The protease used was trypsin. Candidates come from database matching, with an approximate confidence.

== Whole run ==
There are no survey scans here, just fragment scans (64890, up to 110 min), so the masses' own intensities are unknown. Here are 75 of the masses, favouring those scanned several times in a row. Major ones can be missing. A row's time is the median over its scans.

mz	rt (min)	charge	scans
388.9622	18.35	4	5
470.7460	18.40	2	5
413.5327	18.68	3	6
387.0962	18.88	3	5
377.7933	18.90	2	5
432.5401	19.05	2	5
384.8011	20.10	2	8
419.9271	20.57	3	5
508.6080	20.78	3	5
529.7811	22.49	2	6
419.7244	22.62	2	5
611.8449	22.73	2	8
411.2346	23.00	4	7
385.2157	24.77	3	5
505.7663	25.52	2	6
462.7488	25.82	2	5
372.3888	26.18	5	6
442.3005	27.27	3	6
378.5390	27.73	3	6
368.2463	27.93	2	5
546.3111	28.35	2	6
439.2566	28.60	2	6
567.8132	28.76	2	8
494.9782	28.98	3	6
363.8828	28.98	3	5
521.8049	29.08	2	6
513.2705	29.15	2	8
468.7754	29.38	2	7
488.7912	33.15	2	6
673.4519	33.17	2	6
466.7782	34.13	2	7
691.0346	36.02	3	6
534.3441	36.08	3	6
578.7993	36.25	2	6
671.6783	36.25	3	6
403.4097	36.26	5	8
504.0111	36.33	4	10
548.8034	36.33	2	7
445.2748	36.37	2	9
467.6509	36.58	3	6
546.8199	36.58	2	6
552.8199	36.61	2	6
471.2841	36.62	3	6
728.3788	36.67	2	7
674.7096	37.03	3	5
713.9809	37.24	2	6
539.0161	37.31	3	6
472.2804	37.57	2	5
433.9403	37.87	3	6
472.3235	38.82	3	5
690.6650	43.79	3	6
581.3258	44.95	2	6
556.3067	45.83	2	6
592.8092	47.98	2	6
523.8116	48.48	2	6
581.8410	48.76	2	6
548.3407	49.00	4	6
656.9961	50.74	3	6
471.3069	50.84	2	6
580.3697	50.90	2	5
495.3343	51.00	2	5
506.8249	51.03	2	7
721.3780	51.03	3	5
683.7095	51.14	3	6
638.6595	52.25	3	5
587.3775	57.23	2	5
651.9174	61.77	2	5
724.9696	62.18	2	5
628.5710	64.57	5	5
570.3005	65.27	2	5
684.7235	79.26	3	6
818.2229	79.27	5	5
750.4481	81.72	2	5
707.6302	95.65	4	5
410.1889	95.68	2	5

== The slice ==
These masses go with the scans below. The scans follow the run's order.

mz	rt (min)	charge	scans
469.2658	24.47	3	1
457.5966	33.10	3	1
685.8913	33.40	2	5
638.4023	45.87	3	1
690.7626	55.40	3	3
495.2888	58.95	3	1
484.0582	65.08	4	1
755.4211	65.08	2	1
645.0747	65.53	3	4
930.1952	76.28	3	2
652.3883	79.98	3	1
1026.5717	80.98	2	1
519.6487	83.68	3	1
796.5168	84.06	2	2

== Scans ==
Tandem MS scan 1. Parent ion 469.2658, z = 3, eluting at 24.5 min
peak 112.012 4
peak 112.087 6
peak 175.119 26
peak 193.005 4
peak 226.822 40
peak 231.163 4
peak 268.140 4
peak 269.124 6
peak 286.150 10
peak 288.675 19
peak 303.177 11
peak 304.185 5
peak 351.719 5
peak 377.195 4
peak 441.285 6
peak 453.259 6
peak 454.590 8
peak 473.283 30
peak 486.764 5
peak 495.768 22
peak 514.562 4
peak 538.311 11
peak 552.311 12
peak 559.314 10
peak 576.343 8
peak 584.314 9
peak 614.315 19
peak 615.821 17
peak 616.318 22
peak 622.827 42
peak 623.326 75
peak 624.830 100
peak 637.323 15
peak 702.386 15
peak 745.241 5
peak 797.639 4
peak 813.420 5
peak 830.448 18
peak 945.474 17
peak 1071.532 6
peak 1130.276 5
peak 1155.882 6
ID: [TMTpro]-RDQTQGLQR (confidence 99%)
Ions assigned: 175.12: y_1, 303.18: y_2, 473.28: y_4, 702.39: y_6, 830.45: y_7, 945.47: y_8, 231.16: b_1++, 576.34: b_2, 288.68: b_2++, 495.77: b_6++, 552.31: b_7++, 286.15: y_2-NH3, 584.31: y_5-NH3, 813.42: y_7-NH3, 559.31: b_2-NH3, 486.76: b_6-H2O++, 112.09: immonium R-NH3

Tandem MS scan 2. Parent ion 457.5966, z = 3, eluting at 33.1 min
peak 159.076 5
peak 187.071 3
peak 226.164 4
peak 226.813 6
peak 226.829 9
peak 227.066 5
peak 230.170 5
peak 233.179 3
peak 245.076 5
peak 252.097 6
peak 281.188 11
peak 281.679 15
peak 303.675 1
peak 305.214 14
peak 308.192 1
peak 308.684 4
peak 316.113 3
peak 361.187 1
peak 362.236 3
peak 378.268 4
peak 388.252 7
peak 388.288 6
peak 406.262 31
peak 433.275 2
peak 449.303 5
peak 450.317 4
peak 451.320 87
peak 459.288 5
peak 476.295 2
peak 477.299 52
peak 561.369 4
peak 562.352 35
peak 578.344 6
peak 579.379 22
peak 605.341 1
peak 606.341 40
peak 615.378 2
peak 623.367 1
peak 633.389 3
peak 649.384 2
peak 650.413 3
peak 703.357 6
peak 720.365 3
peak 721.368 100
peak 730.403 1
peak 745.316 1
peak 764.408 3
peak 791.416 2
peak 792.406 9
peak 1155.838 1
ID: [TMTpro]-TAEDAQK[TMTpro] (confidence 99%)
Ions assigned: 451.32: y_1, 226.16: y_1++, 579.38: y_2, 650.41: y_3, 406.26: b_1, 477.30: b_2, 606.34: b_3, 721.37: b_4, 792.41: b_5, 561.37: y_2-H2O, 562.35: y_2-NH3, 281.68: y_2-NH3++, 633.39: y_3-NH3, 459.29: b_2-H2O, 703.36: b_4-H2O, 378.27: a_1, 449.30: a_2, 578.34: a_3, 764.41: a_5, 159.08: DA-CO internal, 187.07: DA internal, 227.07: ED-H2O internal, 245.08: ED internal, 316.11: AED internal, 305.21: cleaved tag

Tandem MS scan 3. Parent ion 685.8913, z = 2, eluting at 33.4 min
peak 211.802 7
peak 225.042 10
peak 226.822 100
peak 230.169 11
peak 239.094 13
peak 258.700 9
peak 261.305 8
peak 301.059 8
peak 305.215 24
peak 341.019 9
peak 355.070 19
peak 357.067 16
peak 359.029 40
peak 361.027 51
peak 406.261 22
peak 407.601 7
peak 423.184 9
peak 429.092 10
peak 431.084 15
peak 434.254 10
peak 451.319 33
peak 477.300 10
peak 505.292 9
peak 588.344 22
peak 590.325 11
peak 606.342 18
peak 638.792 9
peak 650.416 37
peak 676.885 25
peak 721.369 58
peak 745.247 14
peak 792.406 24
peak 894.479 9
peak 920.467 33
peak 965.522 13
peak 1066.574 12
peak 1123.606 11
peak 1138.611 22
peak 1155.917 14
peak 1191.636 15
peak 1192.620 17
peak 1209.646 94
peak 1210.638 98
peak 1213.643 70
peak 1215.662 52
The same neutral mass as scan 2, in a different charge state and at about the same time. Recurring here: scan 2's b_1, b_2, b_3, b_4, b_5, y_1 and y_3.
ID: [TMTpro]-TAEDAQK[TMTpro] (confidence 99%)
Ions assigned: 451.32: y_1, 650.42: y_3, 894.48: y_5, 965.52: y_6, 406.26: b_1, 477.30: b_2, 606.34: b_3, 721.37: b_4, 792.41: b_5, 920.47: b_6, 676.89: prec-H2O++, 305.22: cleaved tag

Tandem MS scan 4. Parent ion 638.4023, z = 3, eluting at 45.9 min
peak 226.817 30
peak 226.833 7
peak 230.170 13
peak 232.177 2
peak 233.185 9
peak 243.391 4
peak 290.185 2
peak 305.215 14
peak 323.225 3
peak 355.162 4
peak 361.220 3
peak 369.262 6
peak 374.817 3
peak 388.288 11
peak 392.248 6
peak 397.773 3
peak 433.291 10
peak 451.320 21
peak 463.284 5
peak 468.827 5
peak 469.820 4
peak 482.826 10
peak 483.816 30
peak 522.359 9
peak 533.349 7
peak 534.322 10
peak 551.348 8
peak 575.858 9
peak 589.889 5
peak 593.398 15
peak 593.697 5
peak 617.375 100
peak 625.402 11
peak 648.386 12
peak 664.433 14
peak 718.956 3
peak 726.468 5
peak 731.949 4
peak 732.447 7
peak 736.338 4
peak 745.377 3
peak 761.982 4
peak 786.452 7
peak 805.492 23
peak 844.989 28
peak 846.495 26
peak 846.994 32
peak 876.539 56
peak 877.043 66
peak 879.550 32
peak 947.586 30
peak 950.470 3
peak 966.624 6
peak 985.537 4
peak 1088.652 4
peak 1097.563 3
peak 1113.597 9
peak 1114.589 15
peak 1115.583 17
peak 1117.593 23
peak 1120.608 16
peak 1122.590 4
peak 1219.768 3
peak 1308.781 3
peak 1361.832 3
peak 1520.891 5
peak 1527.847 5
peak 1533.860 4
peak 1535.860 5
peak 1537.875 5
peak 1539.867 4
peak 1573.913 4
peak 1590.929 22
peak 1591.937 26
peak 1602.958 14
ID: [TMTpro]-SAAK[TMTpro]PSVAAAK[TMTpro] (confidence 99%)
Ions assigned: 451.32: y_1, 522.36: y_2, 593.40: y_3, 664.43: y_4, 947.59: y_7, 392.25: b_1, 463.28: b_2, 534.32: b_3, 966.62: b_4, 483.82: b_4++, 575.86: b_6++, 731.95: b_10++, 305.22: cleaved tag, 732.45: b_10++ iso1

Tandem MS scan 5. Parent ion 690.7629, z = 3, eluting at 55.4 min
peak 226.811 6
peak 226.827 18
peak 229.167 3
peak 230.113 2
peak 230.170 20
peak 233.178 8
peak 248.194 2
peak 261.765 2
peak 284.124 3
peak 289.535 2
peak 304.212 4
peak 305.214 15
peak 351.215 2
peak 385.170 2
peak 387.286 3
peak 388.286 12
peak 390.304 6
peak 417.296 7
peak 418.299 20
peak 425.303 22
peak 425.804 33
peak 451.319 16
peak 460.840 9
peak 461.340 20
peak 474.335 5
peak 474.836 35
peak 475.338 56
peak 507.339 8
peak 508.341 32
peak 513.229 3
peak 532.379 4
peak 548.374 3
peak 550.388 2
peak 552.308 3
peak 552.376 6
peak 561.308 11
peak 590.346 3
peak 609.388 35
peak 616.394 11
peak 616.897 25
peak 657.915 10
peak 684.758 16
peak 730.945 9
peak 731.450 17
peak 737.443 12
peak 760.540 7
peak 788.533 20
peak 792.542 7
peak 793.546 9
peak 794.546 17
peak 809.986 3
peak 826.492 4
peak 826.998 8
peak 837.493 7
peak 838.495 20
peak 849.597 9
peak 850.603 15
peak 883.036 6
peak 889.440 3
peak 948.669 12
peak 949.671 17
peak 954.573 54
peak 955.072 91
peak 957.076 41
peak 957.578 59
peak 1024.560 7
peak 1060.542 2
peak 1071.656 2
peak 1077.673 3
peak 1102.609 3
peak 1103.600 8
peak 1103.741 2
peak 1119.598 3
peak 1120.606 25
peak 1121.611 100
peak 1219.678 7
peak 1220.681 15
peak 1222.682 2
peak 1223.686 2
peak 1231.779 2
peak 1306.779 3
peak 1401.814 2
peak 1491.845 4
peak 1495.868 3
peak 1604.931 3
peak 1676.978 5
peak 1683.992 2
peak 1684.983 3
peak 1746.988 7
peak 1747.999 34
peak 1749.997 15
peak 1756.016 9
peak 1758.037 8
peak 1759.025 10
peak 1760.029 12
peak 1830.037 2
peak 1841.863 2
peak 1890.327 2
ID: [TMTpro]-LK[TMTpro]VPGETQTGK[TMTpro] (confidence 99%)
Ions assigned: 451.32: y_1, 508.34: y_2, 609.39: y_3, 737.44: y_4, 838.50: y_5, 1024.56: y_7, 1121.61: y_8, 561.31: y_8++, 1220.68: y_9, 827.00: y_10++, 418.30: b_1, 850.60: b_2, 425.80: b_2++, 949.67: b_3, 475.34: b_3++, 1103.74: b_5, 552.38: b_5++, 616.90: b_6++, 731.45: b_8++, 1103.60: y_8-H2O, 552.31: y_8-H2O++, 390.30: a_1, 684.76: prec-H2O+++, 284.12: PGE internal, 385.17: PGET internal, 513.23: PGETQ internal, 305.21: cleaved tag

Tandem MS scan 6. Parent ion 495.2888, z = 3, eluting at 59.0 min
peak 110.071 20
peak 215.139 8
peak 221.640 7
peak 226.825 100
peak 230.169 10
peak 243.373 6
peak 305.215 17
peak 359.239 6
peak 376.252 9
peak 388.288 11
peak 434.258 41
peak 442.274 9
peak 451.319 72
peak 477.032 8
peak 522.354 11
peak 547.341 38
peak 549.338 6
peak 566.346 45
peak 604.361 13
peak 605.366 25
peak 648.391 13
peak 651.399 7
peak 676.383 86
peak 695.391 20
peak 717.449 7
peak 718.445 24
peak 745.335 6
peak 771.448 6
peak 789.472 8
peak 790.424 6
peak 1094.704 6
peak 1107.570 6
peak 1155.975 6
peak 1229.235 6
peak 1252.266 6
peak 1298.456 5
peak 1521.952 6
ID: [TMTpro]-EIELEDK[TMTpro] (confidence 99%)
Ions assigned: 451.32: y_1, 566.35: y_2, 695.39: y_3, 434.26: b_1, 547.34: b_2, 676.38: b_3, 789.47: b_4, 648.39: a_3, 305.22: cleaved tag

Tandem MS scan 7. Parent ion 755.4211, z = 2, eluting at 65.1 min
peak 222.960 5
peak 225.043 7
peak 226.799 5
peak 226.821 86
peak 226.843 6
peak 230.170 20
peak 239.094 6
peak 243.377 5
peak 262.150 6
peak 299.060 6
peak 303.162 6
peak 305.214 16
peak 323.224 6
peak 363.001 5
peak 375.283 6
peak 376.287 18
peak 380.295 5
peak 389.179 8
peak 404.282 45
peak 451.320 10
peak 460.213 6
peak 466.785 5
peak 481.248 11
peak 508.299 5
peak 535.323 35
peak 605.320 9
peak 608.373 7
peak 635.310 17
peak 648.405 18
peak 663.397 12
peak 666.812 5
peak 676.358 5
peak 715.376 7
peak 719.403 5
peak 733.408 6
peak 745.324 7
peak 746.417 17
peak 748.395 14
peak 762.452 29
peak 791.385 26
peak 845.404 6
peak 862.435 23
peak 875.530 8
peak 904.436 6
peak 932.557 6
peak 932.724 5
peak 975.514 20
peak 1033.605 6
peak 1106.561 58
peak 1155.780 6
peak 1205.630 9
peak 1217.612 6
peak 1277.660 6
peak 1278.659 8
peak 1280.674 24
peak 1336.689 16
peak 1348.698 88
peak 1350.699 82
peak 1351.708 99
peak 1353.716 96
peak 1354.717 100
ID: [TMTpro]-VMINLGTAGSSR (confidence 99%)
Ions assigned: 262.15: y_2, 635.31: y_7, 748.40: y_8, 862.44: y_9, 975.51: y_10, 1106.56: y_11, 404.28: b_1, 535.32: b_2, 648.41: b_3, 762.45: b_4, 875.53: b_5, 932.56: b_6, 1033.61: b_7, 389.18: y_4-NH3, 460.21: y_5-NH3, 845.40: y_9-NH3, 376.29: a_1, 746.42: prec-H2O++, 305.21: cleaved tag
Apparently also in the isolation window: [TMTpro]-NDAADLGAAGGM[Oxidation]GGM[Oxidation]GGMGGMM (3+, m/z 755.65): 605.32: b_3, 676.36: b_4, 791.39: b_5, 1217.61: b_11

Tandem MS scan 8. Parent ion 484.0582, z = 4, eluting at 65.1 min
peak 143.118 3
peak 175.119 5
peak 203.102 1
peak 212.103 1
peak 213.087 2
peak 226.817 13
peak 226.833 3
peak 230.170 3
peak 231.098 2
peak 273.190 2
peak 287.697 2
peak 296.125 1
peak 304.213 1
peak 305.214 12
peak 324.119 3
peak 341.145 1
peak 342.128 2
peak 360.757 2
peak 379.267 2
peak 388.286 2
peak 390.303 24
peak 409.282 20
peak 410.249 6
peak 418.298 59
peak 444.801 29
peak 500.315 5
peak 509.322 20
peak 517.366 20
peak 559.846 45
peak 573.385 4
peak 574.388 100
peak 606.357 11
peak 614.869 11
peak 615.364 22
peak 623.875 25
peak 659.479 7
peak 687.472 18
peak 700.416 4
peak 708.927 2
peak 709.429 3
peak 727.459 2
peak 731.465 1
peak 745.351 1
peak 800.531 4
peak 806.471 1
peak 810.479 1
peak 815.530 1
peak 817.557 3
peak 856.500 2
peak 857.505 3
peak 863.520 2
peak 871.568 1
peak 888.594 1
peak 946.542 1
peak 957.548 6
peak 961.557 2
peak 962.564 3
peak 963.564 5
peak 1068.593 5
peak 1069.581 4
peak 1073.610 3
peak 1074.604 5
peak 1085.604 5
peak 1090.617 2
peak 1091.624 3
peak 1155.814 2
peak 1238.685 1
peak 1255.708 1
ID: [TMTpro]-IVGLQTEAPLK[TMTpro]R (confidence 99%)
Ions assigned: 175.12: y_1, 304.21: y_2++, 360.76: y_3++, 817.56: y_4, 409.28: y_4++, 273.19: y_4+++, 888.59: y_5, 444.80: y_5++, 509.32: y_6++, 559.85: y_7++, 623.88: y_8++, 708.93: y_10++, 418.30: b_1, 517.37: b_2, 574.39: b_3, 687.47: b_4, 815.53: b_5, 800.53: y_4-NH3, 871.57: y_5-NH3, 500.32: y_6-H2O++, 614.87: y_8-H2O++, 615.36: y_8-NH3++, 700.42: y_10-NH3++, 390.30: a_1, 659.48: a_4, 203.10: TE-CO internal, 213.09: TE-H2O internal, 231.10: TE internal, 305.21: cleaved tag

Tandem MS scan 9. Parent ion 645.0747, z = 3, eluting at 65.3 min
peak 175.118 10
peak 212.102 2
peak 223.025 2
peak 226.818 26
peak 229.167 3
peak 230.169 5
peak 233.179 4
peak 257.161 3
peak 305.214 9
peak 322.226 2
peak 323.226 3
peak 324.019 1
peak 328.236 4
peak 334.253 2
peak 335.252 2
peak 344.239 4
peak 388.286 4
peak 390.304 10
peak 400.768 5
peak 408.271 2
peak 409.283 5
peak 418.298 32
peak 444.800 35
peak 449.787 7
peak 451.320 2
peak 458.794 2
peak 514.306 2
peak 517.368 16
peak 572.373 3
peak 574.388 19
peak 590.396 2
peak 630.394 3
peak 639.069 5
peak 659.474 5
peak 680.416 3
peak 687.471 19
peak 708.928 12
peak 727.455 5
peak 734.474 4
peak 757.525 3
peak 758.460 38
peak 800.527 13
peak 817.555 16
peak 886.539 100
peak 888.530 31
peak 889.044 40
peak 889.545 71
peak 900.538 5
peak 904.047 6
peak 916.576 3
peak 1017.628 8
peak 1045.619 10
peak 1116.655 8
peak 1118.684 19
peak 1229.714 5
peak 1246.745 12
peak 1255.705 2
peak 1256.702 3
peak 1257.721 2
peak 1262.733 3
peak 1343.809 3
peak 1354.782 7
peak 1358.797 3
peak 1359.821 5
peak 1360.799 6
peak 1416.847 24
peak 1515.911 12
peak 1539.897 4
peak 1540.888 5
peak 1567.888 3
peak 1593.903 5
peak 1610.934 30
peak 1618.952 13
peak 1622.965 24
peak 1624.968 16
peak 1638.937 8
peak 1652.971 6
The same neutral mass as scan 8, in a different charge state and at about the same time. The peaks in common include that scan's b_2, b_3, b_4, y_1, y_4, y_4++, y_5++ and y_10++.
ID: [TMTpro]-IVGLQTEAPLK[TMTpro]R (confidence 99%)
Ions assigned: 175.12: y_1, 817.56: y_4, 409.28: y_4++, 444.80: y_5++, 1017.63: y_6, 1118.68: y_7, 1246.75: y_8, 1359.82: y_9, 680.42: y_9++, 1416.85: y_10, 708.93: y_10++, 1515.91: y_11, 758.46: y_11++, 418.30: b_1, 517.37: b_2, 574.39: b_3, 687.47: b_4, 916.58: b_6, 1045.62: b_7, 1116.66: b_8, 590.40: y_2-NH3, 800.53: y_4-NH3, 400.77: y_4-NH3++, 1229.71: y_8-NH3, 390.30: a_1, 659.47: a_4, 639.07: prec-H2O+++, 305.21: cleaved tag

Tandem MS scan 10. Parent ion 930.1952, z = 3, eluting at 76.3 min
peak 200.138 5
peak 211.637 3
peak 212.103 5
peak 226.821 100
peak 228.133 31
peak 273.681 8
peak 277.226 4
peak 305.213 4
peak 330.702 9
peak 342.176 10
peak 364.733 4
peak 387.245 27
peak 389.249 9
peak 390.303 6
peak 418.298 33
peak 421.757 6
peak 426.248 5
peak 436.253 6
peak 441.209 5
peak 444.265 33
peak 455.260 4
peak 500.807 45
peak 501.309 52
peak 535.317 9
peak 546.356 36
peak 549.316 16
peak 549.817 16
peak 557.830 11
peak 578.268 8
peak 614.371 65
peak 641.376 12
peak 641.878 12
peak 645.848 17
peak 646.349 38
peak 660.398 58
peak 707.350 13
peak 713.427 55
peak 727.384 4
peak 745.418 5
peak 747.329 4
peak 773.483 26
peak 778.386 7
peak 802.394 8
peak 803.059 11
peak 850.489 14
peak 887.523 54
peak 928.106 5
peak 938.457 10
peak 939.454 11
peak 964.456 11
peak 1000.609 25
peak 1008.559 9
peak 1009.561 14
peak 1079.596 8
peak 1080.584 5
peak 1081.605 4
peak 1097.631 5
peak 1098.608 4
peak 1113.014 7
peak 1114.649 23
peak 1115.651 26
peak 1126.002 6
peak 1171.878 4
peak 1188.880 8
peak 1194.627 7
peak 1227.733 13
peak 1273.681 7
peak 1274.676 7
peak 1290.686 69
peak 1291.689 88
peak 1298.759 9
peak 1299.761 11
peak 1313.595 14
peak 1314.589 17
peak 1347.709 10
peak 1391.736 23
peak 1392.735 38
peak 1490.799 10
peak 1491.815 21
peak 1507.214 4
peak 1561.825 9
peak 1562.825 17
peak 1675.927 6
ID: [TMTpro]-IQNLNLNLAVTPNAGTHPVQTLR (confidence 99%)
Ions assigned: 389.25: y_3, 713.43: y_6, 850.49: y_7, 1008.56: y_9, 1079.60: y_10, 1290.69: y_12, 645.85: y_12++, 1391.74: y_13, 1490.80: y_14, 1561.83: y_15, 418.30: b_1, 546.36: b_2, 660.40: b_3, 773.48: b_4, 887.52: b_5, 1000.61: b_6, 1114.65: b_7, 1227.73: b_8, 1298.76: b_9, 1097.63: b_7-NH3, 390.30: a_1, 342.18: NLN internal, 441.21: PNAGT internal, 455.26: NLNL internal, 578.27: PNAGTH internal, 305.21: cleaved tag, 1115.65: b_7 iso1, 1291.69: y_12 iso1, 1299.76: b_9 iso1, 1392.74: y_13 iso1

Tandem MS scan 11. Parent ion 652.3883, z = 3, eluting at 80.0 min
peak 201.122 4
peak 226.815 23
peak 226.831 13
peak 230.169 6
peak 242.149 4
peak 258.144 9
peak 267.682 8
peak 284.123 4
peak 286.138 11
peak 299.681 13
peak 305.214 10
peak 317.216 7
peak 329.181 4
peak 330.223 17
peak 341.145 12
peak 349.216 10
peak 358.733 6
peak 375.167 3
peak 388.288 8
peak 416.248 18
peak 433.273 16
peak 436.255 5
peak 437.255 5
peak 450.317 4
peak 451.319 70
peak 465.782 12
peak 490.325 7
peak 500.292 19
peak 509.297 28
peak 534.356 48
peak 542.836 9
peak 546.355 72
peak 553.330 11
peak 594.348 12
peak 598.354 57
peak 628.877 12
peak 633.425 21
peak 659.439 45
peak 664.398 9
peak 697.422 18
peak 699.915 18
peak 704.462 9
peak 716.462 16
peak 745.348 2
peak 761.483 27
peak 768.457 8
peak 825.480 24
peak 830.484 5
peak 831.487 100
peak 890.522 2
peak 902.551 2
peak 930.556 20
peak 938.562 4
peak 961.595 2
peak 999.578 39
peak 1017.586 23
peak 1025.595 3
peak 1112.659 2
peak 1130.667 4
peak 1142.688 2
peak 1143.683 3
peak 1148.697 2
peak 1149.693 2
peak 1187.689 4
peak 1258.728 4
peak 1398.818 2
ID: [TMTpro]-GALLGDVSLGAVM[Oxidation]K[TMTpro] (confidence 99%)
Ions assigned: 451.32: y_1, 598.35: y_2, 299.68: y_2++, 697.42: y_3, 349.22: y_3++, 768.46: y_4, 825.48: y_5, 938.56: y_6, 1025.60: y_7, 433.27: b_2, 546.36: b_3, 659.44: b_4, 716.46: b_5, 831.49: b_6, 930.56: b_7, 1017.59: b_8, 1130.67: b_9, 1187.69: b_10, 1258.73: b_11, 534.36: y_2-CH4SO, 267.68: y_2-CH4SO++, 633.43: y_3-CH4SO, 317.22: y_3-CH4SO++, 704.46: y_4-CH4SO, 761.48: y_5-CH4SO, 961.60: y_7-CH4SO, 999.58: b_8-H2O, 1112.66: b_9-H2O, 201.12: SL internal, 242.15: LGA internal, 258.14: SLG internal, 286.14: LGD internal, 329.18: SLGA internal, 375.17: GAVM[Oxidation] internal, 305.21: cleaved tag

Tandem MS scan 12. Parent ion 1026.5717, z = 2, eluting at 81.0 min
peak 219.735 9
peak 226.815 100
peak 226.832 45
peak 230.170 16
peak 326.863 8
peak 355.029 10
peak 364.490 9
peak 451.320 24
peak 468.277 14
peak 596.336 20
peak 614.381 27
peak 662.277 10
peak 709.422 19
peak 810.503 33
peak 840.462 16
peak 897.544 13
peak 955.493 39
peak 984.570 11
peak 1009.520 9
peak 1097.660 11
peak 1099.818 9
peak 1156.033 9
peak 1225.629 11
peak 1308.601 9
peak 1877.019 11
ID: [TMTpro]-YQLMDLSSPVYK[TMTpro] (confidence 99%)
Ions assigned: 451.32: y_1, 614.38: y_2, 810.50: y_4, 897.54: y_5, 984.57: y_6, 1097.66: y_7, 468.28: b_1, 596.34: b_2, 709.42: b_3, 840.46: b_4, 955.49: b_5

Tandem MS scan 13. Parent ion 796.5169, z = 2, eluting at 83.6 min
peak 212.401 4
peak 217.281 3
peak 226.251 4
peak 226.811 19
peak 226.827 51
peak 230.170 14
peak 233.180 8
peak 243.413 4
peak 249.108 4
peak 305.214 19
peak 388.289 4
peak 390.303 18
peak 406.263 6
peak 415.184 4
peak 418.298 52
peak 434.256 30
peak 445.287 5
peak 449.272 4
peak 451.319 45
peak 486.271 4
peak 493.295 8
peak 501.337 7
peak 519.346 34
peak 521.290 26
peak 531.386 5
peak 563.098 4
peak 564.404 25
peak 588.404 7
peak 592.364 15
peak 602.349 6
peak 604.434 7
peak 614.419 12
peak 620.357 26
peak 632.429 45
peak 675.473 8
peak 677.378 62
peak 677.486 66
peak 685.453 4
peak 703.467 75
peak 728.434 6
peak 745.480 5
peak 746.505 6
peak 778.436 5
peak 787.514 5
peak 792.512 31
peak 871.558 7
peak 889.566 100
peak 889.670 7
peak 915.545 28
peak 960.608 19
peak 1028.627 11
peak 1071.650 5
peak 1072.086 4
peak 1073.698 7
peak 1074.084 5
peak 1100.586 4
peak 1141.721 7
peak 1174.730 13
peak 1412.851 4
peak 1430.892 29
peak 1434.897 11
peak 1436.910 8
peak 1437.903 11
ID: [TMTpro]-LTPEGLILK[TMTpro] (confidence 70%)
Ions assigned: 451.32: y_1, 564.40: y_2, 677.49: y_3, 1174.73: y_8, 418.30: b_1, 519.35: b_2, 915.55: b_6, 1028.63: b_7, 1141.72: b_8, 501.34: b_2-H2O, 390.30: a_1, 588.40: a_3, 787.51: prec-H2O++, 305.21: cleaved tag

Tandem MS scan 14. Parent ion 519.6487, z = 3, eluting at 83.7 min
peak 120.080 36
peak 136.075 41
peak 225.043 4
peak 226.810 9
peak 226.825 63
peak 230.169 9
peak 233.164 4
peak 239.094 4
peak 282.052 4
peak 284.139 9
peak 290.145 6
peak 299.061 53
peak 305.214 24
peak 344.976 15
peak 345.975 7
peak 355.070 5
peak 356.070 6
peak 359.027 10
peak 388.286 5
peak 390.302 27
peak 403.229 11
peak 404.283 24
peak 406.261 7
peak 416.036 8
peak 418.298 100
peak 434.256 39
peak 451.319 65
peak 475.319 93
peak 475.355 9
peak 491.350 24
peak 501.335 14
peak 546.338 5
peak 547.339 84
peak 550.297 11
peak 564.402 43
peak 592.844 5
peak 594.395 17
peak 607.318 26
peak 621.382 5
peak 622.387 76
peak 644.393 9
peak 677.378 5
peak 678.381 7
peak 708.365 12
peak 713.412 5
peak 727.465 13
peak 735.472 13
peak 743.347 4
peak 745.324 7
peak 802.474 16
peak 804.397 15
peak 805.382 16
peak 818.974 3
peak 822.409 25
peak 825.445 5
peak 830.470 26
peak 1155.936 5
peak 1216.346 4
ID: [TMTpro]-ELPWYLK[TMTpro] (confidence 98%)
Ions assigned: 451.32: y_1, 564.40: y_2, 727.47: y_3, 434.26: b_1, 547.34: b_2, 644.39: b_3, 830.47: b_4, 406.26: a_1, 802.47: a_4, 136.08: immonium Y, 305.21: cleaved tag
Apparently also in the isolation window: [TMTpro]-VAFINTGFLDR (3+, m/z 519.63): 290.15: y_2, 403.23: y_3, 475.32: b_2, 550.30: y_4, 607.32: y_5, 622.39: b_3, 708.37: y_6, 735.47: b_4, 822.41: y_7

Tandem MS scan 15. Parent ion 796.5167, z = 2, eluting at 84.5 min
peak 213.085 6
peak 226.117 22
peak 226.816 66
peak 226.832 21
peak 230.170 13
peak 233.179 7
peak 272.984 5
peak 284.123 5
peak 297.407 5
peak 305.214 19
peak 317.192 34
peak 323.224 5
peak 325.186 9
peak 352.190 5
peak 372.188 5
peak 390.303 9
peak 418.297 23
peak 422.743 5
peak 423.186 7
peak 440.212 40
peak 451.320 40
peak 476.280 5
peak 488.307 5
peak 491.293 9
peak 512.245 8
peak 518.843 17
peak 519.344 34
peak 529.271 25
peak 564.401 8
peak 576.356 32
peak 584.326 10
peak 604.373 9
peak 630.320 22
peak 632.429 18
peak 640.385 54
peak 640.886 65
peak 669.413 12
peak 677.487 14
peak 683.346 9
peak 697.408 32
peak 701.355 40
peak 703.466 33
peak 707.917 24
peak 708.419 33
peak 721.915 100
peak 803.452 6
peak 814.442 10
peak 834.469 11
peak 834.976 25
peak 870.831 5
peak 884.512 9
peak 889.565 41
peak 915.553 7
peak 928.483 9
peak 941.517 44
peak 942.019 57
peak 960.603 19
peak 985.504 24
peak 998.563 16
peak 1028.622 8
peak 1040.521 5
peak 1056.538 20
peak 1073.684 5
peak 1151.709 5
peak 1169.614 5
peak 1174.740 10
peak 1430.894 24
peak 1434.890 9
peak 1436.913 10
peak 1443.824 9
ID: [TMTpro]-LTPEGLILK[TMTpro] (confidence 65%)
Ions assigned: 451.32: y_1, 564.40: y_2, 677.49: y_3, 1073.68: y_7, 1174.74: y_8, 418.30: b_1, 519.34: b_2, 915.55: b_6, 1028.62: b_7, 390.30: a_1, 305.21: cleaved tag

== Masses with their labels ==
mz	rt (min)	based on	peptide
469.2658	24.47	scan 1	[TMTpro]-RDQTQGLQR
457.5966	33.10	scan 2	[TMTpro]-TAEDAQK[TMTpro]
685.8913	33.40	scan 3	[TMTpro]-TAEDAQK[TMTpro]
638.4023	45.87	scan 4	[TMTpro]-SAAK[TMTpro]PSVAAAK[TMTpro]
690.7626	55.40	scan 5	[TMTpro]-LK[TMTpro]VPGETQTGK[TMTpro]
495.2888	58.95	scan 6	[TMTpro]-EIELEDK[TMTpro]
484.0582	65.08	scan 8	[TMTpro]-IVGLQTEAPLK[TMTpro]R
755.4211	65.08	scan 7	[TMTpro]-VMINLGTAGSSR
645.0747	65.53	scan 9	[TMTpro]-IVGLQTEAPLK[TMTpro]R
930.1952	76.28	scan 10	[TMTpro]-IQNLNLNLAVTPNAGTHPVQTLR
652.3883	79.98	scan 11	[TMTpro]-GALLGDVSLGAVM[Oxidation]K[TMTpro]
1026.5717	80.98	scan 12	[TMTpro]-YQLMDLSSPVYK[TMTpro]
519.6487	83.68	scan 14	[TMTpro]-ELPWYLK[TMTpro]
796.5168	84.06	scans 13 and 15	[TMTpro]-LTPEGLILK[TMTpro] (uncertain)